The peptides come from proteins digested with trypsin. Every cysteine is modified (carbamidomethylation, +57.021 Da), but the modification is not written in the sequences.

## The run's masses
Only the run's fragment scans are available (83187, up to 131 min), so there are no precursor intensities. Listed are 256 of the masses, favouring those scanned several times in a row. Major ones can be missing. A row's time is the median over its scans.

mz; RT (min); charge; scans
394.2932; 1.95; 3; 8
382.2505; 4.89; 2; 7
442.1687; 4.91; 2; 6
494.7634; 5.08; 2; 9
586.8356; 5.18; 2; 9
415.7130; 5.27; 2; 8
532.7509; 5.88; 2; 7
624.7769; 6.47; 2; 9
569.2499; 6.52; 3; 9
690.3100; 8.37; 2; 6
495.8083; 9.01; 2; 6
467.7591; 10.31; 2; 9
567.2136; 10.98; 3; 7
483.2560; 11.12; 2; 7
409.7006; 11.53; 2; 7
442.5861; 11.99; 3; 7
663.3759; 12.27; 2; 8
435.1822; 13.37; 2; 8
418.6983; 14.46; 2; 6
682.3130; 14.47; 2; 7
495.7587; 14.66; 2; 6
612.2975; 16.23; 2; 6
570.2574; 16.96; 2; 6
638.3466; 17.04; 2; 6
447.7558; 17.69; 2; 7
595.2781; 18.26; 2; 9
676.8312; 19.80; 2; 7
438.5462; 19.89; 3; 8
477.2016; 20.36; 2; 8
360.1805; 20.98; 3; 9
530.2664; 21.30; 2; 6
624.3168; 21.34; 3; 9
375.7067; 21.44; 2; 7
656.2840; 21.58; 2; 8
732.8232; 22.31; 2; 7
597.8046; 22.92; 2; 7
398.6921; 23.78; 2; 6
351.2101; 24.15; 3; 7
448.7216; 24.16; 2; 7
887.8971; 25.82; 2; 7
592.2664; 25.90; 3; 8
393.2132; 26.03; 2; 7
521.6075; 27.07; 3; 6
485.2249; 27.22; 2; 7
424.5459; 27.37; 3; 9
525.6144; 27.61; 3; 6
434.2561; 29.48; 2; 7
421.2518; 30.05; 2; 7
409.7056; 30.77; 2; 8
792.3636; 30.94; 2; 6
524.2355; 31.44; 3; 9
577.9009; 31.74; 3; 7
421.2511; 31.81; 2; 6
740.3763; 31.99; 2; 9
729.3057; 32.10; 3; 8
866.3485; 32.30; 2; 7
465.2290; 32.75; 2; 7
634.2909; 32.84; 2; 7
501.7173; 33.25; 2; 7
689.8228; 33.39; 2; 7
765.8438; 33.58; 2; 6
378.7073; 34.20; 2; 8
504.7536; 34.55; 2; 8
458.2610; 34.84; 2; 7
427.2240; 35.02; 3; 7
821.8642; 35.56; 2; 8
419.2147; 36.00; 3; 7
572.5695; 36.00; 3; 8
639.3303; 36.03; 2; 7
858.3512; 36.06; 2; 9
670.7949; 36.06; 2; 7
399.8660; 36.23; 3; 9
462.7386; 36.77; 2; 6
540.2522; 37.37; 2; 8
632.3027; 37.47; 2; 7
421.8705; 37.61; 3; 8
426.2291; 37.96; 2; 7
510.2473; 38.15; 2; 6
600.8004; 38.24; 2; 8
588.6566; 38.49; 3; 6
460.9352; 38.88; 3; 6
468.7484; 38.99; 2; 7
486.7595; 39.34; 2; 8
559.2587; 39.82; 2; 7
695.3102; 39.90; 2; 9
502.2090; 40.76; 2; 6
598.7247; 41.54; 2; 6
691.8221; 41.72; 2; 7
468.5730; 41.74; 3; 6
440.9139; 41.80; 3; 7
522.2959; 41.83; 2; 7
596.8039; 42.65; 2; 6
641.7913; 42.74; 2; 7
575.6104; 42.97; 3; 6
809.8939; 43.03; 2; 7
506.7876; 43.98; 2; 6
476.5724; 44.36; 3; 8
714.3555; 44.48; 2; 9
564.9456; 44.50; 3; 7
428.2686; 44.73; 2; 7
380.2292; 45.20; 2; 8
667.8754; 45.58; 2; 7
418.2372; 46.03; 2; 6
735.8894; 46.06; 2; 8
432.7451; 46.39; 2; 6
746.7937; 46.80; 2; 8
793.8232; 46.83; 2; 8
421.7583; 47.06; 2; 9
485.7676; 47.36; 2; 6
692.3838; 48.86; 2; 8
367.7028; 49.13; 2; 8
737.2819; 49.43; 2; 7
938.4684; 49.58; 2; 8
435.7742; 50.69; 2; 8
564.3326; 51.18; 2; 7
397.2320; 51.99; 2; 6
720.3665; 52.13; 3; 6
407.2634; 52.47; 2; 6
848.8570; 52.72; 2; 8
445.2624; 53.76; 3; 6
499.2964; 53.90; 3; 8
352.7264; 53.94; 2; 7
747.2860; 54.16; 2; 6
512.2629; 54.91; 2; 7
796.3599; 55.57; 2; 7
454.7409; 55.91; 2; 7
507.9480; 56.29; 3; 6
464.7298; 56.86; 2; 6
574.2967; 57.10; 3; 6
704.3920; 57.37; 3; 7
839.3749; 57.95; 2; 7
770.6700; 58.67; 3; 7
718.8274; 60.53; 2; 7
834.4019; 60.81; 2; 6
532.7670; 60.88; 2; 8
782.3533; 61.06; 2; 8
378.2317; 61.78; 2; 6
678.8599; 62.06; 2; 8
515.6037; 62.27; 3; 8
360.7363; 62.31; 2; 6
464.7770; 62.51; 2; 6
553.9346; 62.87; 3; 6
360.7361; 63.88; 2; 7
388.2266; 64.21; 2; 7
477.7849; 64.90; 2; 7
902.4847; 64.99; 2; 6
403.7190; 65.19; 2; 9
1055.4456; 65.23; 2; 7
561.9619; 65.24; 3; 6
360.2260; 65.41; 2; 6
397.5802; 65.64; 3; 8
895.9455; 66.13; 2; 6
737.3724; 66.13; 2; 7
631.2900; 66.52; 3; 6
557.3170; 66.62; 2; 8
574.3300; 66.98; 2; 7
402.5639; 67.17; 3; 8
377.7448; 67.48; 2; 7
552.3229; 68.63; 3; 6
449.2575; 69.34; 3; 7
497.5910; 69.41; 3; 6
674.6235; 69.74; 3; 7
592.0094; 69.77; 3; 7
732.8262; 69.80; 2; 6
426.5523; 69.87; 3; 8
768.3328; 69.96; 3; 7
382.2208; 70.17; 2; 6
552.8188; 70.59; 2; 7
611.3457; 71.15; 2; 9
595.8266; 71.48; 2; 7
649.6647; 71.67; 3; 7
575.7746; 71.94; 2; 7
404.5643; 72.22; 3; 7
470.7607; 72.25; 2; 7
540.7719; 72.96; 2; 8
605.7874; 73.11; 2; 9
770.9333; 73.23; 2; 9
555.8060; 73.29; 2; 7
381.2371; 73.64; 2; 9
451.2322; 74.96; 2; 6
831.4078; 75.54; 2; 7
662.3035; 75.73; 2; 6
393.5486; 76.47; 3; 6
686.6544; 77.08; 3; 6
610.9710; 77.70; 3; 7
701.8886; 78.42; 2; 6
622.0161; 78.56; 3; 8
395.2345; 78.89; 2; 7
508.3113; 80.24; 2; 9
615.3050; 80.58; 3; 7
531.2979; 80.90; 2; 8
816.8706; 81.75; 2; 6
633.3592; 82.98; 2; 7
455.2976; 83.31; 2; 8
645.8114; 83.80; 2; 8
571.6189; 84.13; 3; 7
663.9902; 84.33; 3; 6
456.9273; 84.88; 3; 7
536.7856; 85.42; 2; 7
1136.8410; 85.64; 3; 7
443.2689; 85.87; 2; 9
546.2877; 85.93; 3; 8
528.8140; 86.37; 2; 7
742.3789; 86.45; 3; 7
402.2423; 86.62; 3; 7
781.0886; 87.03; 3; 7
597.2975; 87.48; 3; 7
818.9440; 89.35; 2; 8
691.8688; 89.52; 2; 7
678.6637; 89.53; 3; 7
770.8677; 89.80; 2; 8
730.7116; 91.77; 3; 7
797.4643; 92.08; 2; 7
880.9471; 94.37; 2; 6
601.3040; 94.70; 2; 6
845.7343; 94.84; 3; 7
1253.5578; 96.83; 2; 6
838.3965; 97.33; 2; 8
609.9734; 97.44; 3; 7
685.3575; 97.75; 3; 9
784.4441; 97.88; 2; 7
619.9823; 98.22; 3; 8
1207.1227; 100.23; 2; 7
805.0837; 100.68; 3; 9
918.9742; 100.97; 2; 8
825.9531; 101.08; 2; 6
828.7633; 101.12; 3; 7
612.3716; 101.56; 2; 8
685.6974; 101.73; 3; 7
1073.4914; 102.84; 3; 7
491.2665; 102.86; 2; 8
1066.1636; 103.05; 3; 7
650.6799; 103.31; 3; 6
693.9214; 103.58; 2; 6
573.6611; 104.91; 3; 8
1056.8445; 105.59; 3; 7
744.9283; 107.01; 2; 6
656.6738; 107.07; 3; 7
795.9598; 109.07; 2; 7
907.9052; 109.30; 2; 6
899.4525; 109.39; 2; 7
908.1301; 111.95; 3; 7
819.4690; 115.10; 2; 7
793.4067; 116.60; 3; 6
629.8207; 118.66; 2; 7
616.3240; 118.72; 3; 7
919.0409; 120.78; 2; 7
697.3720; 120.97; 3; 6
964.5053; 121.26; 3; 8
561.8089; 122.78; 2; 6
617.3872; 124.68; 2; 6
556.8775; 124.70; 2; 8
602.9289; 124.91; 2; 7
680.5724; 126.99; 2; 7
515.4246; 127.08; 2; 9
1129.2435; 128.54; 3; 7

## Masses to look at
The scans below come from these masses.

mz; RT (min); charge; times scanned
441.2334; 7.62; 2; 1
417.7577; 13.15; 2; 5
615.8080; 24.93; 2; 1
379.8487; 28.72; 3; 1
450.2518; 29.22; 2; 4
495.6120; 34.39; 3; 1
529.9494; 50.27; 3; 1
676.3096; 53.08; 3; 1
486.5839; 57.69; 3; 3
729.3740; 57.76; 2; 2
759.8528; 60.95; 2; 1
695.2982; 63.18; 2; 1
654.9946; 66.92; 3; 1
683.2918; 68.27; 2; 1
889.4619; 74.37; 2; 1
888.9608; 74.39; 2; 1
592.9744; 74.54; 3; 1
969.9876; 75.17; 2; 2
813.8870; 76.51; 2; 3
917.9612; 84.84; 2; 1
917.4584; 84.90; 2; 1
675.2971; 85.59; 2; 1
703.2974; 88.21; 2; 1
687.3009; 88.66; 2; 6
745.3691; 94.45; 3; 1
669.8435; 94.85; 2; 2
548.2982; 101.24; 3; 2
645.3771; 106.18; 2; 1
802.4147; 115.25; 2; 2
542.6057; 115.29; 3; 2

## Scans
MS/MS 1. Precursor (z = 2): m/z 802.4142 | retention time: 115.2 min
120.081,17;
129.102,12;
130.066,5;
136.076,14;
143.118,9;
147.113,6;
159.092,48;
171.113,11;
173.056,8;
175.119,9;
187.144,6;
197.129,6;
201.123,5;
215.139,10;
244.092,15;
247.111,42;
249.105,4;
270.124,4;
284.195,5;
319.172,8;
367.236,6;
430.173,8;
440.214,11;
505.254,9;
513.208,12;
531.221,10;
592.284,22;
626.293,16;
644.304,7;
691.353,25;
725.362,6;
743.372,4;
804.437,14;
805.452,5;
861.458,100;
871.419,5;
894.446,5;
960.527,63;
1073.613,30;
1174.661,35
Leading candidate: DGAWTLVGIVSWGSR
Est. probability: 0.99
Not ruled out: none found
Fragment matches: 143.118 is GI-CO internal, 159.092 is imm(W), 171.113 is GI internal, 173.056 is b2, 175.119 is y1, 187.144 is TL-CO internal, 197.129 is TL-H2O internal, 215.139 is TL internal, 244.092 is b3, 319.172 is y3, 430.173 is b4, 505.254 is y4, 513.208 is b5-H2O, 531.221 is b5, 592.284 is y5, 626.293 is b6-H2O, 644.304 is b6, 691.353 is y6, 725.362 is b7-H2O, 743.372 is b7, 804.437 is y7, 861.458 is y8, 960.527 is y9, 1073.613 is y10, 1174.661 is y11

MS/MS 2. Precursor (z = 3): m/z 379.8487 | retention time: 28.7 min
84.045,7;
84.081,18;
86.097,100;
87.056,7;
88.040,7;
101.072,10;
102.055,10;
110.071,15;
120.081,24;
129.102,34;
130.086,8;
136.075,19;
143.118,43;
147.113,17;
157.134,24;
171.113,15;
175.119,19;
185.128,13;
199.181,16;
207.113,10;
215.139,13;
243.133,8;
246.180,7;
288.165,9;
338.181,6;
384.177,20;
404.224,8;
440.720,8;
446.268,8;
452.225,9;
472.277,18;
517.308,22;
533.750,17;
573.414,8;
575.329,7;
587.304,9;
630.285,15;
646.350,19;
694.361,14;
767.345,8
Leading candidate: AGELHEYYR
Est. probability: 0.99
Not ruled out: none found
Fragment matches: 84.045 is imm(E-H2O), 86.097 is imm(L/I), 101.072 is a2, 102.055 is imm(E), 110.071 is imm(H), 136.075 is imm(Y), 175.119 is y1, 338.181 is y2, 384.177 is y5^2+, 440.720 is y6^2+, 533.750 is y8^2+, 630.285 is y4, 767.345 is y5

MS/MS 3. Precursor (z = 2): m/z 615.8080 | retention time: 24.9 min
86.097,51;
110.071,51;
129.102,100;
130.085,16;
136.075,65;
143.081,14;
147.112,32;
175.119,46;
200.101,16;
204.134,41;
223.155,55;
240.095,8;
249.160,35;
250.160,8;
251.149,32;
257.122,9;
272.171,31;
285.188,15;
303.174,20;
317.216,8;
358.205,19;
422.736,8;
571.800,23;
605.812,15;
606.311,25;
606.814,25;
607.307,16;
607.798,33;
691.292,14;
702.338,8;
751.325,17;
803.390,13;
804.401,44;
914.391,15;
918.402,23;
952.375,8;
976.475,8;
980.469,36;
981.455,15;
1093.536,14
Leading candidate: HIENQEYLGK
Est. probability: 0.99
Not ruled out: none found
Fragment matches: 86.097 is imm(L/I), 110.071 is imm(H), 129.102 is y1-H2O, 130.085 is y1-NH3, 136.075 is imm(Y), 147.112 is y1, 204.134 is y2, 223.155 is a2, 251.149 is b2, 317.216 is y3, 606.814 is precursor-H2O^2+, 607.307 is precursor-NH3^2+, 751.325 is b6, 914.391 is b7, 980.469 is y8, 1093.536 is y9

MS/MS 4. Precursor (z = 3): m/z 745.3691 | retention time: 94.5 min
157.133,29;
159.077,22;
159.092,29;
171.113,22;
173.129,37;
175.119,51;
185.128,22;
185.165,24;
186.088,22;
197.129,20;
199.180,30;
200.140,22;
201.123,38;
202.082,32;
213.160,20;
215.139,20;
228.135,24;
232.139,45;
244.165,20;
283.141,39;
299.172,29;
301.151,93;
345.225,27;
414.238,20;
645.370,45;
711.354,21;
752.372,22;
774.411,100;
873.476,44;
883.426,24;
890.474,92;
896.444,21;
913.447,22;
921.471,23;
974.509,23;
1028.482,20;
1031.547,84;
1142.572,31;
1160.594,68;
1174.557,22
Leading candidate: NSVISNGCQIEGTVENSVIGR isolated at M+1
Est. probability: 0.95
Not ruled out: NSVISN(+0.98)GCQIEGTVENSVIGR, 0.05
The 1 Da shift has two readings: isotope or deamidation.
Fragment matches (best match): 159.077 is GT internal, 171.113 is IG internal, 173.129 is IS-CO internal, 175.119 is y1, 185.165 is VI-CO internal, 201.123 is IS internal, 202.082 is b2, 213.160 is VI internal, 232.139 is y2, 283.141 is b3-H2O, 301.151 is b3, 345.225 is y3, 414.238 is b4, 645.370 is y6, 774.411 is y7, 873.476 is y8, 1031.547 is y10, 1142.572 is y11-H2O, 1160.594 is y11

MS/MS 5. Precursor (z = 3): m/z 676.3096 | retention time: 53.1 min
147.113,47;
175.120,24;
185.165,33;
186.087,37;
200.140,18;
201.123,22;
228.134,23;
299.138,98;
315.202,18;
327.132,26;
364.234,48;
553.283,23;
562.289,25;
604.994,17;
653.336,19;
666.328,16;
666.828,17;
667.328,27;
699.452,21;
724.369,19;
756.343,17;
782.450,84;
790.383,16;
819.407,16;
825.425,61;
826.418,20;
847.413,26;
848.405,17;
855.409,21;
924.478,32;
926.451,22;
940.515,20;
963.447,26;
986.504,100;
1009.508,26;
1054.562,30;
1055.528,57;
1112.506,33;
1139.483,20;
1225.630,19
Leading candidate: YYECNAGIMVTASHNPAK isolated at M+1
Est. probability: 0.95
Not ruled out: none found
Fragment matches: 147.113 is y1, 200.140 is y2-H2O, 201.123 is y2-NH3, 299.138 is a2, 315.202 is y3, 327.132 is b2, 653.336 is y6, 724.369 is y7, 825.425 is y8, 924.478 is y9, 1055.528 is y10, 1225.630 is y12

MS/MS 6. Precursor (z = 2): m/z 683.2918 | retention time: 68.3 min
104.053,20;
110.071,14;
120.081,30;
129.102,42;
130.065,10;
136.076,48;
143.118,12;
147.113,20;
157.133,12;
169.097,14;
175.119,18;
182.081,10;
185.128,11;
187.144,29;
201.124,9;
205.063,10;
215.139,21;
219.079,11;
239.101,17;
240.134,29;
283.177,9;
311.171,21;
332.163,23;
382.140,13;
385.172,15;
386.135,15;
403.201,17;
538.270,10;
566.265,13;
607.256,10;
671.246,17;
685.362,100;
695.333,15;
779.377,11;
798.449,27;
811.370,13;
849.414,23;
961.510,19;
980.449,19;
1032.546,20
Leading candidate: APAAPATDPGMM(+15.99)GY
Est. probability: 0.98
Not ruled out: none found
Fragment matches: 104.053 is imm(M), 136.076 is imm(Y), 169.097 is b2, 182.081 is y1, 239.101 is y2, 240.134 is b3, 283.177 is a4, 311.171 is b4, 385.172 is PATD internal, 386.135 is y3, 607.256 is y6-CH4SO, 671.246 is y6, 695.333 is b8, 849.414 is b10, 980.449 is b11

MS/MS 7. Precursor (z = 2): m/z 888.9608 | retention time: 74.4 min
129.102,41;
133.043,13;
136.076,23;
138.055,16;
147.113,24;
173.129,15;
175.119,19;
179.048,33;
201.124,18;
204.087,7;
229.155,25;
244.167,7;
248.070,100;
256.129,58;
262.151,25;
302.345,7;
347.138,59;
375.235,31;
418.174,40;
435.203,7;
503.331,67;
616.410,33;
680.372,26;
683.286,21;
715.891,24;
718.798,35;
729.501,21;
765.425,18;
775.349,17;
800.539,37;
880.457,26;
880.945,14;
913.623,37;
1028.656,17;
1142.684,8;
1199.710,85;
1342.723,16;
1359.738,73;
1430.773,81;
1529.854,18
Leading candidate: SCVACGNDIALIKLSR
Est. probability: 0.99
Not ruled out: none found
Fragment matches: 133.043 is imm(C(cam)), 173.129 is LS-CO internal, 175.119 is y1, 201.124 is LS internal, 248.070 is b2, 262.151 is y2, 347.138 is b3, 375.235 is y3, 418.174 is b4, 503.331 is y4, 616.410 is y5, 680.372 is y12^2+, 715.891 is y13^2+, 729.501 is y6, 765.425 is y14^2+, 800.539 is y7, 913.623 is y8, 1028.656 is y9, 1142.684 is y10, 1199.710 is y11, 1342.723 is y12-NH3, 1359.738 is y12, 1430.773 is y13, 1529.854 is y14

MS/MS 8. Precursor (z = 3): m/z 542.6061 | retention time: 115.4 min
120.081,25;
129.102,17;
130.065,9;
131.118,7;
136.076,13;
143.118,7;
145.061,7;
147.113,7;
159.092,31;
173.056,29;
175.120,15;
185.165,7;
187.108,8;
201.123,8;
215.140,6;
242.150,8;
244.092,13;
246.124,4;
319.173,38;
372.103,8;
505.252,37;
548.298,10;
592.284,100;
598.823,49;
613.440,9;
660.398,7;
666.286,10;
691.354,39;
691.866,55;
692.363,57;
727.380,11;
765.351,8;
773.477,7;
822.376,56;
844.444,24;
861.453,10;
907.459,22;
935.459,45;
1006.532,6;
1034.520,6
Leading candidate: no peptide assigned

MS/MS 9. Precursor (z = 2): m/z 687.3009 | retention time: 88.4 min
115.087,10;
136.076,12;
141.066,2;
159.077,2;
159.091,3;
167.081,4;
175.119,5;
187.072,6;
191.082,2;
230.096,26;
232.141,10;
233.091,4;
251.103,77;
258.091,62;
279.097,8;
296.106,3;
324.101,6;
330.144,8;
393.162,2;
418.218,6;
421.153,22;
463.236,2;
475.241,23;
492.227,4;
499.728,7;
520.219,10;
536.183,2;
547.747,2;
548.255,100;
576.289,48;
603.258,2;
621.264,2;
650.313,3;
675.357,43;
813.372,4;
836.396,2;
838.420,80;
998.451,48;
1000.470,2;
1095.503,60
Leading candidate: DYPCYVTGWGR
Est. probability: 0.99
Not ruled out: none found
Fragment matches: 136.076 is imm(Y), 141.066 is TG-H2O internal, 159.077 is TG internal, 159.091 is imm(W), 175.119 is y1, 230.096 is PC-CO internal, 232.141 is y2, 251.103 is a2, 258.091 is PC internal, 279.097 is b2, 296.106 is CY-CO internal, 324.101 is CY internal, 418.218 is y3, 421.153 is YPC internal, 475.241 is y4, 499.728 is y8^2+, 520.219 is PCYV internal, 536.183 is b4, 548.255 is y9^2+, 576.289 is y5, 675.357 is y6, 838.420 is y7, 998.451 is y8, 1095.503 is y9

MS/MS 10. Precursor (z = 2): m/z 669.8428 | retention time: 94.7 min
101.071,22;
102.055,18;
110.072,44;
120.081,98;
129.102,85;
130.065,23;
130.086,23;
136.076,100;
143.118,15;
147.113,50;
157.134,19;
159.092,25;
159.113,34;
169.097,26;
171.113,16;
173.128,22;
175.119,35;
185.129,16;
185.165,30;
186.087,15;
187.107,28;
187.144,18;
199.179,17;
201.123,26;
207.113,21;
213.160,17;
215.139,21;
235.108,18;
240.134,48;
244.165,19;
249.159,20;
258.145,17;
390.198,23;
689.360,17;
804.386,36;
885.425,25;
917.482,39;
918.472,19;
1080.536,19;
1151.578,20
Leading candidate: not identified

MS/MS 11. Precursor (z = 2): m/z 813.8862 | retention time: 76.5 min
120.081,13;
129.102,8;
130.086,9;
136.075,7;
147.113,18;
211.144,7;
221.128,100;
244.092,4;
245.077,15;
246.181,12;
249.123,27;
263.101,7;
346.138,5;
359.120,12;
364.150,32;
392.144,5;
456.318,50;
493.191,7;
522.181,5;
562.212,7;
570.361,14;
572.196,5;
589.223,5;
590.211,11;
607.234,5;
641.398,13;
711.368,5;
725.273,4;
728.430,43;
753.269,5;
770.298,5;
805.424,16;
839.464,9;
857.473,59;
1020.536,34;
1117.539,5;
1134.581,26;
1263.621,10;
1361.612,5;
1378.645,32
Leading candidate: TFDENYESANPLVK
Est. probability: 0.99
Not ruled out: none found
Fragment matches: 120.081 is imm(F), 129.102 is y1-H2O, 130.086 is y1-NH3, 136.075 is imm(Y), 147.113 is y1, 211.144 is PL internal, 221.128 is a2, 244.092 is EN internal, 245.077 is DE internal, 246.181 is y2, 249.123 is b2, 263.101 is FD internal, 346.138 is b3-H2O, 359.120 is DEN internal, 364.150 is b3, 392.144 is FDE internal, 456.318 is y4, 493.191 is b4, 522.181 is DENY internal, 570.361 is y5, 589.223 is b5-H2O, 590.211 is b5-NH3, 607.234 is b5, 641.398 is y6, 728.430 is y7, 753.269 is b6-NH3, 770.298 is b6, 839.464 is y8-H2O, 857.473 is y8, 1020.536 is y9, 1134.581 is y10, 1263.621 is y11, 1361.612 is y12-NH3, 1378.645 is y12

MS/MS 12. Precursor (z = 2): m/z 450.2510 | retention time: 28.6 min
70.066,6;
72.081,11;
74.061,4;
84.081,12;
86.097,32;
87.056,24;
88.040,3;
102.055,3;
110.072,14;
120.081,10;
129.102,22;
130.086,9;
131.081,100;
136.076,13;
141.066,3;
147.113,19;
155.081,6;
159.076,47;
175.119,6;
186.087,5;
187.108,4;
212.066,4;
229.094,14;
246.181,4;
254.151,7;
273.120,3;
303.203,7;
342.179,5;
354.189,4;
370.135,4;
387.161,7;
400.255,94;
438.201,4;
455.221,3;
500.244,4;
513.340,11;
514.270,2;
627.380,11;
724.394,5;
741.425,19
Leading candidate: not identified

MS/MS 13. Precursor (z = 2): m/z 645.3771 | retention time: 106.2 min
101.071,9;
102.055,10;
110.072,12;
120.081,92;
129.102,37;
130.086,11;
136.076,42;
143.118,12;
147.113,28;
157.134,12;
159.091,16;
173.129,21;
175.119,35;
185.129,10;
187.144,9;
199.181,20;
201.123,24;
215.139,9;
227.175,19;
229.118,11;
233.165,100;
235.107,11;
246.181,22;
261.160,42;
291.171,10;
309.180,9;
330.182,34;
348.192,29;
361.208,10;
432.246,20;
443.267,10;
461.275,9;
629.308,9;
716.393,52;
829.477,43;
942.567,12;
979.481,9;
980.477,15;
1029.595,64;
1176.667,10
Leading candidate: LFSLLANVADVK
Est. probability: 0.99
Not ruled out: none found
Fragment matches: 120.081 is imm(F), 129.102 is y1-H2O, 130.086 is y1-NH3, 147.113 is y1, 157.134 is LA-CO internal, 173.129 is SL-CO internal, 185.129 is LA internal, 199.181 is LL-CO internal, 201.123 is SL internal, 227.175 is LL internal, 233.165 is a2, 235.107 is FS internal, 246.181 is y2, 261.160 is b2, 330.182 is b3-H2O, 348.192 is b3, 361.208 is y3, 432.246 is y4, 443.267 is b4-H2O, 461.275 is b4, 716.393 is y7, 829.477 is y8, 942.567 is y9, 1029.595 is y10, 1176.667 is y11

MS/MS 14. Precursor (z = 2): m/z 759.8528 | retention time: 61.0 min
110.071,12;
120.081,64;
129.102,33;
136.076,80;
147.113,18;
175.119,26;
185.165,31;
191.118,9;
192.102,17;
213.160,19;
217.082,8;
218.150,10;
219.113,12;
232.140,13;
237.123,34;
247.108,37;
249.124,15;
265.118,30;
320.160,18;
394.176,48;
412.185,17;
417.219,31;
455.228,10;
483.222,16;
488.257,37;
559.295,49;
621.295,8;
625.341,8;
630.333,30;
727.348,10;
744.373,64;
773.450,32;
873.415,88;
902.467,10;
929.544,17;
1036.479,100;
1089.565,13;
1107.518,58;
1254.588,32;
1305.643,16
Leading candidate: YTFAYENAAAGQGR
Est. probability: 0.99
Not ruled out: none found
Fragment matches: 120.081 is imm(F), 136.076 is imm(Y), 175.119 is y1, 191.118 is FA-CO internal, 219.113 is FA internal, 232.140 is y2, 237.123 is a2, 247.108 is b2-H2O, 249.124 is TF internal, 265.118 is b2, 320.160 is TFA internal, 394.176 is b3-H2O, 412.185 is b3, 417.219 is y4, 455.228 is a4, 483.222 is b4, 488.257 is y5, 559.295 is y6, 630.333 is y7, 727.348 is y8-NH3, 744.373 is y8, 873.415 is y9, 1036.479 is y10, 1107.518 is y11, 1254.588 is y12

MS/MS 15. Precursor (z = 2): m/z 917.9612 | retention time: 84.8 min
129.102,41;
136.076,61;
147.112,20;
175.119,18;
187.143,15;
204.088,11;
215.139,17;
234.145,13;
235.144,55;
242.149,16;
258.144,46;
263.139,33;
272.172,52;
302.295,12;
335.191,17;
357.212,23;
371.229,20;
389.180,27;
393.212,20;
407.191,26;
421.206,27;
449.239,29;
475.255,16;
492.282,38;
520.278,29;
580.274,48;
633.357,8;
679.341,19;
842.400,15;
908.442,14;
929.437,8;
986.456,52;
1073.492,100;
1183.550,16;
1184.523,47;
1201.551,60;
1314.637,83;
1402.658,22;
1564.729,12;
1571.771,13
Leading candidate: VYSGILQSGSYVMNTSK isolated at M+1
Est. probability: 0.99
Not ruled out: none found
Fragment matches: 129.102 is y1-H2O, 136.076 is imm(Y), 147.112 is y1, 234.145 is y2, 235.144 is a2, 242.149 is LQ internal, 258.144 is SGI internal, 263.139 is b2, 335.191 is y3, 371.229 is SGIL internal, 389.180 is b4-H2O, 407.191 is b4, 421.206 is YSGI internal, 449.239 is y4, 492.282 is a5, 520.278 is b5, 580.274 is y5, 633.357 is b6, 679.341 is y6, 842.400 is y7, 908.442 is precursor-H2O^2+, 929.437 is y8, 986.456 is y9, 1073.492 is y10, 1183.550 is y11-H2O, 1184.523 is y11-NH3, 1201.551 is y11, 1314.637 is y12, 1571.771 is y15

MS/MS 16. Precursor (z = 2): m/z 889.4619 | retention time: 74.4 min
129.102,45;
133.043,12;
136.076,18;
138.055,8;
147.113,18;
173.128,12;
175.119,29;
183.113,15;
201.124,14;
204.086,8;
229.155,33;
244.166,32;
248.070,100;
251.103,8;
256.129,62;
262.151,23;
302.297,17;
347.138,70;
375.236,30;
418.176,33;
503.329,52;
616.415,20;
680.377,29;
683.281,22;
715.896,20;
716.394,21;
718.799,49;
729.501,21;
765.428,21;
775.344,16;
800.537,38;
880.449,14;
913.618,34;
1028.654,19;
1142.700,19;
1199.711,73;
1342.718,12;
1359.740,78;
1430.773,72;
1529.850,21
Leading candidate: SCVACGNDIALIKLSR isolated at M+1
Est. probability: 0.99
Not ruled out: none found
Fragment matches: 133.043 is imm(C(cam)), 173.128 is LS-CO internal, 175.119 is y1, 183.113 is LS-H2O internal, 201.124 is LS internal, 248.070 is b2, 262.151 is y2, 347.138 is b3, 375.236 is y3, 418.176 is b4, 503.329 is y4, 616.415 is y5, 680.377 is y12^2+, 715.896 is y13^2+, 716.394 is y13^2+ iso1, 729.501 is y6, 765.428 is y14^2+, 800.537 is y7, 880.449 is precursor-NH3^2+, 913.618 is y8, 1028.654 is y9, 1142.700 is y10, 1199.711 is y11, 1342.718 is y12-NH3, 1359.740 is y12, 1430.773 is y13, 1529.850 is y14

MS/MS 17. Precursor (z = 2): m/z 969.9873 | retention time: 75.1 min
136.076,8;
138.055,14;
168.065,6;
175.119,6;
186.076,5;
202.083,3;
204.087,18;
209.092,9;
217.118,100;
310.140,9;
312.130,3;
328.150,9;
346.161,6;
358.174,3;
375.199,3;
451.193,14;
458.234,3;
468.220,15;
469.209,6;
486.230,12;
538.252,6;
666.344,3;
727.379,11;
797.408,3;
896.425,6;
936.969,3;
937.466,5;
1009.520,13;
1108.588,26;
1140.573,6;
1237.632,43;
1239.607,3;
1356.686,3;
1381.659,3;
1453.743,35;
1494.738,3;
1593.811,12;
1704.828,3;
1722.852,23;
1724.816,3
Leading candidate: GVGGSQPPDIDKTELVEPT
Est. probability: 0.90
Not ruled out: none found
Fragment matches: 202.083 is GGS internal, 217.118 is y2, 310.140 is PPD internal, 328.150 is y3-H2O, 346.161 is y3, 358.174 is b5, 458.234 is a6, 468.220 is b6-H2O, 469.209 is b6-NH3, 486.230 is b6, 538.252 is PPDID internal, 666.344 is PPDIDK internal, 727.379 is y13^2+, 797.408 is b16^2+, 1356.686 is y12, 1381.659 is b14, 1453.743 is y13, 1494.738 is b15, 1593.811 is b16, 1722.852 is b17

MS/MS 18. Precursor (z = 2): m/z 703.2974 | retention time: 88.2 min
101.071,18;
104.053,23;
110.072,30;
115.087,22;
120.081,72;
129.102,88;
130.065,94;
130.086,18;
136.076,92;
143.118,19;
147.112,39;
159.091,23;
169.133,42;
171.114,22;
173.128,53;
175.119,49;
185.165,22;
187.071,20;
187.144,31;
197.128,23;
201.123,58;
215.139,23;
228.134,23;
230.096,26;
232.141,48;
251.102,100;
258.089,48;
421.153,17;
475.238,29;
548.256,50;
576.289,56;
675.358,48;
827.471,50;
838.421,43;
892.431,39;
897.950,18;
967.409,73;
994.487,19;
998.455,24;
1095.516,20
Leading candidate: unknown

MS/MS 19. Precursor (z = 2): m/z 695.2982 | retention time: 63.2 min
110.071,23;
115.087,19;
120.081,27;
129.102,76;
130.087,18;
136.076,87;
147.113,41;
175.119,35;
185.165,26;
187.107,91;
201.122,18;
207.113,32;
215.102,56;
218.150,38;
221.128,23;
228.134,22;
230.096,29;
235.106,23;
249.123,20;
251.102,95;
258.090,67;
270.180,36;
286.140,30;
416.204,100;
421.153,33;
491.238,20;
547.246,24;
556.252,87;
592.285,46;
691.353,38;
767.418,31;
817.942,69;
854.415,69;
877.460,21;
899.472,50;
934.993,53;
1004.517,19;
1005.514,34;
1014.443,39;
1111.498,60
Against scan 9, this peptide measures about 15.99 Da heavier. The peaks in common include scan 9's y1. Moved by the same mass: that scan's y4 to 491.238, y5 to 592.285, y6 to 691.353, y7 to 854.415, y8 to 1014.443.
Leading candidate: DYPCYVTGW(+15.99)GR
Est. probability: 0.70
Not ruled out: other, 0.30
Fragment matches: 136.076 is imm(Y), 175.119 is y1, 251.102 is a2, 416.204 is y3-H2O, 421.153 is YPC internal, 491.238 is y4, 547.246 is y9-H2O^2+, 556.252 is y9^2+, 592.285 is y5, 691.353 is y6, 854.415 is y7, 1014.443 is y8, 1111.498 is y9

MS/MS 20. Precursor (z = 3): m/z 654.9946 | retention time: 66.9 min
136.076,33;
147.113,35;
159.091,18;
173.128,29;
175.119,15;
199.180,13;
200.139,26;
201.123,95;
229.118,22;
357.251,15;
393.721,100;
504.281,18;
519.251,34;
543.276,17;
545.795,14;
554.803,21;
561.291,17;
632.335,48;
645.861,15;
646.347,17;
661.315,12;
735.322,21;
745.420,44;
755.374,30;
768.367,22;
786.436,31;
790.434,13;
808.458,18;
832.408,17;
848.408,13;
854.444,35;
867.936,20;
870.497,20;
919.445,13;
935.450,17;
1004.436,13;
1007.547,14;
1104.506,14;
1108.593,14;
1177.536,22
Leading candidate: DIAKDVFGTDDPEEVGKK
Est. probability: 0.90
Not ruled out: none found
Fragment matches: 147.113 is y1, 201.123 is a2, 229.118 is b2, 393.721 is y7^2+, 543.276 is b5, 661.315 is y12^2+, 768.367 is y14^2+, 786.436 is y7, 832.408 is y15^2+, 867.936 is y16^2+, 1177.536 is b11

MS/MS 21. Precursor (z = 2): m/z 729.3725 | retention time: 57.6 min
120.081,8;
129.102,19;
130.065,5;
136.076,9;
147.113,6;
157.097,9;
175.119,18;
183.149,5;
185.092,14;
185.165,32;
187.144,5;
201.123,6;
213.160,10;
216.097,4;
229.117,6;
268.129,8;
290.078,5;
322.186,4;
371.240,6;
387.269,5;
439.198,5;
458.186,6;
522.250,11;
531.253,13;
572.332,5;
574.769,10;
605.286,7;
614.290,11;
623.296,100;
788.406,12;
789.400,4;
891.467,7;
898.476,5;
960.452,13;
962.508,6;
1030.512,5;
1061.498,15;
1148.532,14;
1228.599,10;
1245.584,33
Leading candidate: VIPSTGDSEHLFR
Est. probability: 0.99
Not ruled out: none found
Fragment matches: 120.081 is imm(F), 157.097 is PS-CO internal, 175.119 is y1, 185.092 is PS internal, 185.165 is a2, 213.160 is b2, 322.186 is y2, 458.186 is PSTGD internal, 522.250 is y9-H2O^2+, 531.253 is y9^2+, 572.332 is y4, 574.769 is y10^2+, 614.290 is y11-H2O^2+, 623.296 is y11^2+, 788.406 is y6, 960.452 is y8, 1061.498 is y9, 1148.532 is y10, 1245.584 is y11

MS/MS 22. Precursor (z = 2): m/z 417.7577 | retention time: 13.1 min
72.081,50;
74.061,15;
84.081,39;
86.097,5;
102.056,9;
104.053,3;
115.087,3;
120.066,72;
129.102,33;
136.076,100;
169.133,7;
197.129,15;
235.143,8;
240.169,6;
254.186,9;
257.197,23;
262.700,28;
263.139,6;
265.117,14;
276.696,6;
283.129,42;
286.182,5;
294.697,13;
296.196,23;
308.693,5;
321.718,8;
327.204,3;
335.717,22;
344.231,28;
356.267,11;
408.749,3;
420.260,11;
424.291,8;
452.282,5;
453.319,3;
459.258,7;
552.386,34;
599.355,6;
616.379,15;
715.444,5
Leading candidate: KKPVVYT
Est. probability: 0.90
Not ruled out: none found
Fragment matches: 72.081 is imm(V), 74.061 is imm(T), 84.081 is imm(K-NH3), 102.056 is y1-H2O, 120.066 is y1, 136.076 is imm(Y), 169.133 is PV-CO internal, 197.129 is PV internal, 235.143 is VY-CO internal, 240.169 is b2-NH3, 257.197 is b2, 263.139 is VY internal, 265.117 is y2-H2O, 276.696 is b5^2+, 283.129 is y2, 296.196 is PVV internal, 408.749 is precursor-H2O^2+, 424.291 is KPVV internal, 453.319 is b4, 459.258 is PVVY internal, 552.386 is b5, 715.444 is b6

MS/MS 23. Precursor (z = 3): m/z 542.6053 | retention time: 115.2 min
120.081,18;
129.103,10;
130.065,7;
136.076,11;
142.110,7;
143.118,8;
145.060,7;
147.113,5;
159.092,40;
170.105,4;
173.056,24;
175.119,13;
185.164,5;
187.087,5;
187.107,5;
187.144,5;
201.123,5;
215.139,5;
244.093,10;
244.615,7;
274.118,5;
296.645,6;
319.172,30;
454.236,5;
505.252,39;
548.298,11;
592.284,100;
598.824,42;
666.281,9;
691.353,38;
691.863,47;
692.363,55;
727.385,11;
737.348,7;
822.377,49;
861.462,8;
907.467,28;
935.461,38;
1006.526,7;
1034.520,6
Leading candidate: no peptide assigned

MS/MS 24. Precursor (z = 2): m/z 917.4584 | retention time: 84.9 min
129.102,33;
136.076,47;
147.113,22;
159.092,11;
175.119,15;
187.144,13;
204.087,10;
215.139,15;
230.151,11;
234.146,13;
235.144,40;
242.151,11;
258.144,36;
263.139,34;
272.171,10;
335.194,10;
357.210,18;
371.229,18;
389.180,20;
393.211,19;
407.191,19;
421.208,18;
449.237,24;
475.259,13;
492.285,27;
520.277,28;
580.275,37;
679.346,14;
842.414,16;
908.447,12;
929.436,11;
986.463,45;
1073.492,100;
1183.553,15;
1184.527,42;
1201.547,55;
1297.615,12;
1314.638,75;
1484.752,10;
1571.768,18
Leading candidate: VYSGILQSGSYVMNTSK
Est. probability: 0.99
Not ruled out: none found
Fragment matches: 129.102 is y1-H2O, 136.076 is imm(Y), 147.113 is y1, 234.146 is y2, 235.144 is a2, 242.151 is LQ internal, 258.144 is SGI internal, 263.139 is b2, 335.194 is y3, 371.229 is SGIL internal, 389.180 is b4-H2O, 407.191 is b4, 421.208 is YSGI internal, 449.237 is y4, 492.285 is a5, 520.277 is b5, 580.275 is y5, 679.346 is y6, 842.414 is y7, 908.447 is precursor-H2O^2+, 929.436 is y8, 986.463 is y9, 1073.492 is y10, 1183.553 is y11-H2O, 1184.527 is y11-NH3, 1201.547 is y11, 1297.615 is y12-NH3, 1314.638 is y12, 1484.752 is y14, 1571.768 is y15

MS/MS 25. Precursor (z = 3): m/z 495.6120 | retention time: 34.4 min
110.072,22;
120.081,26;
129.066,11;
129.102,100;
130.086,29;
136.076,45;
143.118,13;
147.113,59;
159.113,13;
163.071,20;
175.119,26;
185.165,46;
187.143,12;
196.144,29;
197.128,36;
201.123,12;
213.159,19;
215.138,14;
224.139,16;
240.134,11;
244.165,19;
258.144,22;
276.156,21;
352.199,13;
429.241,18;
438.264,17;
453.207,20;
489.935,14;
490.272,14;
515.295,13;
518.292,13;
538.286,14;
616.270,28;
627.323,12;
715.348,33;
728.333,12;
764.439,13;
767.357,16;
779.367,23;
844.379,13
Leading candidate: QIVDHKFVTVNGK
Est. probability: 0.85
Not ruled out: other, 0.15
Fragment matches: 110.072 is imm(H), 120.081 is imm(F), 129.102 is y1-H2O, 130.086 is y1-NH3, 147.113 is y1, 224.139 is b2-H2O, 352.199 is b6-H2O^2+, 489.935 is precursor-NH3^3+, 490.272 is precursor-NH3^3+ iso1, 515.295 is y9^2+, 518.292 is y5, 764.439 is y7

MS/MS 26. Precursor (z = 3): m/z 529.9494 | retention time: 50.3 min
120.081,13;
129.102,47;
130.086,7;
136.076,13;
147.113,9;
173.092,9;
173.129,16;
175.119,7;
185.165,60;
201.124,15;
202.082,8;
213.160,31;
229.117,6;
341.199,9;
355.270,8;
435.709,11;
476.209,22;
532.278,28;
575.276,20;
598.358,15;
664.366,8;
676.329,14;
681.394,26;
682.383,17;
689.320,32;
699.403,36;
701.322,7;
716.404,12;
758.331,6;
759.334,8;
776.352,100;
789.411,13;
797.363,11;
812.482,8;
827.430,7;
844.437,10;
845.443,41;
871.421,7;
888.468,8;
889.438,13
Leading candidate: not identified

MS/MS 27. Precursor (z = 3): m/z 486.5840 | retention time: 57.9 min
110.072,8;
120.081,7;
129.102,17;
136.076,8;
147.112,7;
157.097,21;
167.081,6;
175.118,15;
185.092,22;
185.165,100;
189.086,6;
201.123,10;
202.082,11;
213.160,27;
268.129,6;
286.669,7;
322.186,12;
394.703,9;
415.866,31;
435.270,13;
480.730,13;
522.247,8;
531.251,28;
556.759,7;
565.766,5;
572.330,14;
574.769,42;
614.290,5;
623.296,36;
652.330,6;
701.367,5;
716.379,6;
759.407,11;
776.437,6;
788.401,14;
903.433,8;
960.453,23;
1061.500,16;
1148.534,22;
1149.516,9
Same neutral mass as scan 21, at another charge and at about the same time. The peaks in common include that scan's y4, y6, y8, y9, y9^2+, y10, y10^2+ and y11^2+.
Leading candidate: VIPSTGDSEHLFR
Est. probability: 0.99
Not ruled out: none found
Fragment matches: 110.072 is imm(H), 120.081 is imm(F), 157.097 is PS-CO internal, 167.081 is PS-H2O internal, 175.118 is y1, 185.092 is PS internal, 185.165 is a2, 189.086 is ST internal, 213.160 is b2, 286.669 is y4^2+, 322.186 is y2, 394.703 is y6^2+, 415.866 is y11^3+, 435.270 is y3, 480.730 is y8^2+, 522.247 is y9-H2O^2+, 531.251 is y9^2+, 565.766 is y10-H2O^2+, 572.330 is y4, 574.769 is y10^2+, 614.290 is y11-H2O^2+, 623.296 is y11^2+, 652.330 is b7-H2O, 701.367 is y5, 788.401 is y6, 903.433 is y7, 960.453 is y8, 1061.500 is y9, 1148.534 is y10

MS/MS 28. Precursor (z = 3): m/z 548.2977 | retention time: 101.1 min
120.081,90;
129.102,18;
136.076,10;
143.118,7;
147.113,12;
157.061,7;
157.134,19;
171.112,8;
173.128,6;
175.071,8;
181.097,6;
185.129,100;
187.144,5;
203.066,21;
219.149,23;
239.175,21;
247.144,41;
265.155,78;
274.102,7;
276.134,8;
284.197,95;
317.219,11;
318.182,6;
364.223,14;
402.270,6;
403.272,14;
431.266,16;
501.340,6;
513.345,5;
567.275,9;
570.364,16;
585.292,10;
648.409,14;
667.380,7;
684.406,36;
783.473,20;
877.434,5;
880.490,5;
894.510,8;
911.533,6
Leading candidate: SDAPTLFQVNGPVGLK
Est. probability: 0.99
Not ruled out: none found
Fragment matches: 120.081 is imm(F), 129.102 is y1-H2O, 147.113 is y1, 175.071 is a2, 203.066 is b2, 274.102 is b3, 317.219 is y3, 513.345 is y5, 567.275 is b6-H2O, 570.364 is y6, 585.292 is b6, 667.380 is y7-NH3, 684.406 is y7, 783.473 is y8, 894.510 is y9-NH3, 911.533 is y9

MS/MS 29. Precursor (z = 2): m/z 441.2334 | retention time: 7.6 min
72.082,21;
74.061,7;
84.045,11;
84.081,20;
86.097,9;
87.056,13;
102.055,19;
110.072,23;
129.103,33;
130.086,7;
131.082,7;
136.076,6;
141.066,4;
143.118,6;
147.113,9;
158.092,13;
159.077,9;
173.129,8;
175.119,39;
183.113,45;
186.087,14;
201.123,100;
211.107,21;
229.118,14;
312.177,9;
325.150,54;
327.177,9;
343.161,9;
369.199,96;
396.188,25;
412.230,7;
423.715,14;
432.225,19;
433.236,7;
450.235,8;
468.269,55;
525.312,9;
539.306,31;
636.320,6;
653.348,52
Leading candidate: EVNAVGHR
Est. probability: 0.99
Not ruled out: none found
Fragment matches: 72.082 is imm(V), 84.045 is imm(E-H2O), 87.056 is imm(N), 102.055 is a1, 110.072 is imm(H), 158.092 is y1-NH3, 175.119 is y1, 186.087 is NA internal, 201.123 is a2, 211.107 is b2-H2O, 229.118 is b2, 312.177 is y2, 325.150 is b3-H2O, 327.177 is y6^2+, 343.161 is b3, 369.199 is y3, 396.188 is b4-H2O, 432.225 is precursor-H2O^2+, 468.269 is y4, 539.306 is y5, 636.320 is y6-NH3, 653.348 is y6

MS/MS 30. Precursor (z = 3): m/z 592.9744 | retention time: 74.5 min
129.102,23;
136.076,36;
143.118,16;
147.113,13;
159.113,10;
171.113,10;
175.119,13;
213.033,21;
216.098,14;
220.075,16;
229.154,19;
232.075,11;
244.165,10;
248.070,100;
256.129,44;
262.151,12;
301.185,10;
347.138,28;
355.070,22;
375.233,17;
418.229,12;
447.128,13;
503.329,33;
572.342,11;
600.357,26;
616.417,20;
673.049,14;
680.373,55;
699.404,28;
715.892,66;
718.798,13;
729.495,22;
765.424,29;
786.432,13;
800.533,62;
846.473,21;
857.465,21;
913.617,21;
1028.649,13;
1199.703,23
Same neutral mass as scan 7, in a different charge state and at about the same time. Shared peaks include that scan's y6, y7, y8, y9, y11, y12^2+, y13^2+ and y14^2+.
Leading candidate: SCVACGNDIALIKLSR
Est. probability: 0.99
Not ruled out: none found
Fragment matches: 143.118 is VA-CO internal, 171.113 is VA internal, 175.119 is y1, 220.075 is a2, 232.075 is AC internal, 248.070 is b2, 262.151 is y2, 347.138 is b3, 375.233 is y3, 447.128 is CGND internal, 503.329 is y4, 600.357 is y11^2+, 616.417 is y5, 680.373 is y12^2+, 715.892 is y13^2+, 729.495 is y6, 765.424 is y14^2+, 800.533 is y7, 913.617 is y8, 1028.649 is y9, 1199.703 is y11

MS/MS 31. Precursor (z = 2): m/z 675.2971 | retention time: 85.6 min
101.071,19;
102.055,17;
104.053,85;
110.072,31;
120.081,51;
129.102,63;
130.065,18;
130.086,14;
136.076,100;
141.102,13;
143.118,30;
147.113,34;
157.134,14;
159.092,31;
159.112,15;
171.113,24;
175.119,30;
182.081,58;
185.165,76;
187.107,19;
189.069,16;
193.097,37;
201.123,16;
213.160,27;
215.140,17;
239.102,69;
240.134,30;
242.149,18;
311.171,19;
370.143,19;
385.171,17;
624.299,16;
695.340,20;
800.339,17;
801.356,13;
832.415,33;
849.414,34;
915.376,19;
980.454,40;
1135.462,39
Against scan 6, the neutral mass is about 15.99 Da lighter. Recurring here: that scan's b3, b4, b8, b10, b11, y1 and y2. Shifted by that mass: that scan's y3 to 370.143.
Leading candidate: APAAPATDPGMMGY
Est. probability: 0.99
Not ruled out: none found
Fragment matches: 104.053 is imm(M), 136.076 is imm(Y), 141.102 is a2, 182.081 is y1, 239.102 is y2, 240.134 is b3, 311.171 is b4, 370.143 is y3, 385.171 is PATD internal, 695.340 is b8, 849.414 is b10, 980.454 is b11

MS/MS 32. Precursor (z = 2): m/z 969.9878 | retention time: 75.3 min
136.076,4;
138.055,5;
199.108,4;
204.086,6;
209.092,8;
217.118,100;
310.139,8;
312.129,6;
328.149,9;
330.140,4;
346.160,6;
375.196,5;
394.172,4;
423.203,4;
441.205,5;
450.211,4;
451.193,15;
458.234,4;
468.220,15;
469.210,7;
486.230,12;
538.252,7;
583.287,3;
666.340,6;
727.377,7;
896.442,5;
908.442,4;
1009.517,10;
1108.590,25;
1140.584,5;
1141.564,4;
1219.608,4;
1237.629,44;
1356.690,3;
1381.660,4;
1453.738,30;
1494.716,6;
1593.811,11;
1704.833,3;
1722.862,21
The same precursor as scan 17 and at about the same time. The peaks in common include that scan's b14, b16, b17, y2, y3, y12, y13 and y13^2+.
Leading candidate: GVGGSQPPDIDKTELVEPT
Est. probability: 0.90
Not ruled out: none found
Fragment matches: 199.108 is y2-H2O, 217.118 is y2, 310.139 is PPD internal, 328.149 is y3-H2O, 330.140 is GGSQ internal, 346.160 is y3, 458.234 is a6, 468.220 is b6-H2O, 469.210 is b6-NH3, 486.230 is b6, 538.252 is PPDID internal, 583.287 is b7, 727.377 is y13^2+, 908.442 is b10, 1356.690 is y12, 1381.660 is b14, 1453.738 is y13, 1593.811 is b16, 1704.833 is b17-H2O, 1722.862 is b17

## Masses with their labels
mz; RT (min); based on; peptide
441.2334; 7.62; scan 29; EVNAVGHR
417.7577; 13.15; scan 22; KKPVVYT
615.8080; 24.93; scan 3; HIENQEYLGK
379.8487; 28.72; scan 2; AGELHEYYR
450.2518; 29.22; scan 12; unknown
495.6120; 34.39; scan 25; QIVDHKFVTVNGK
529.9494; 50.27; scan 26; unknown
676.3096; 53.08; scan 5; YYECNAGIMVTASHNPAK isolated at M+1
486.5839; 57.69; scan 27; VIPSTGDSEHLFR
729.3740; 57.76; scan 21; VIPSTGDSEHLFR
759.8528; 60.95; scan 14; YTFAYENAAAGQGR
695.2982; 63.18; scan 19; DYPCYVTGW(+15.99)GR (uncertain)
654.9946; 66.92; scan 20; DIAKDVFGTDDPEEVGKK
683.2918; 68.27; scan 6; APAAPATDPGMM(+15.99)GY
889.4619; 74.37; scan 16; SCVACGNDIALIKLSR isolated at M+1
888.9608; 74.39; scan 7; SCVACGNDIALIKLSR
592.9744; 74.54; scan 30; SCVACGNDIALIKLSR
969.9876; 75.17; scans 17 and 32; GVGGSQPPDIDKTELVEPT
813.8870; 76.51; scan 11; TFDENYESANPLVK
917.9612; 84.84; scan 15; VYSGILQSGSYVMNTSK isolated at M+1
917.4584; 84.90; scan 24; VYSGILQSGSYVMNTSK
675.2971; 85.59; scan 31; APAAPATDPGMMGY
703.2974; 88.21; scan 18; unknown
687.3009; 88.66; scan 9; DYPCYVTGWGR
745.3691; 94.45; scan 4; NSVISNGCQIEGTVENSVIGR isolated at M+1
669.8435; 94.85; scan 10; unknown
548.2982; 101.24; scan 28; SDAPTLFQVNGPVGLK
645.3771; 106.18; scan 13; LFSLLANVADVK
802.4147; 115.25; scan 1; DGAWTLVGIVSWGSR
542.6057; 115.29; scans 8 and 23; unknown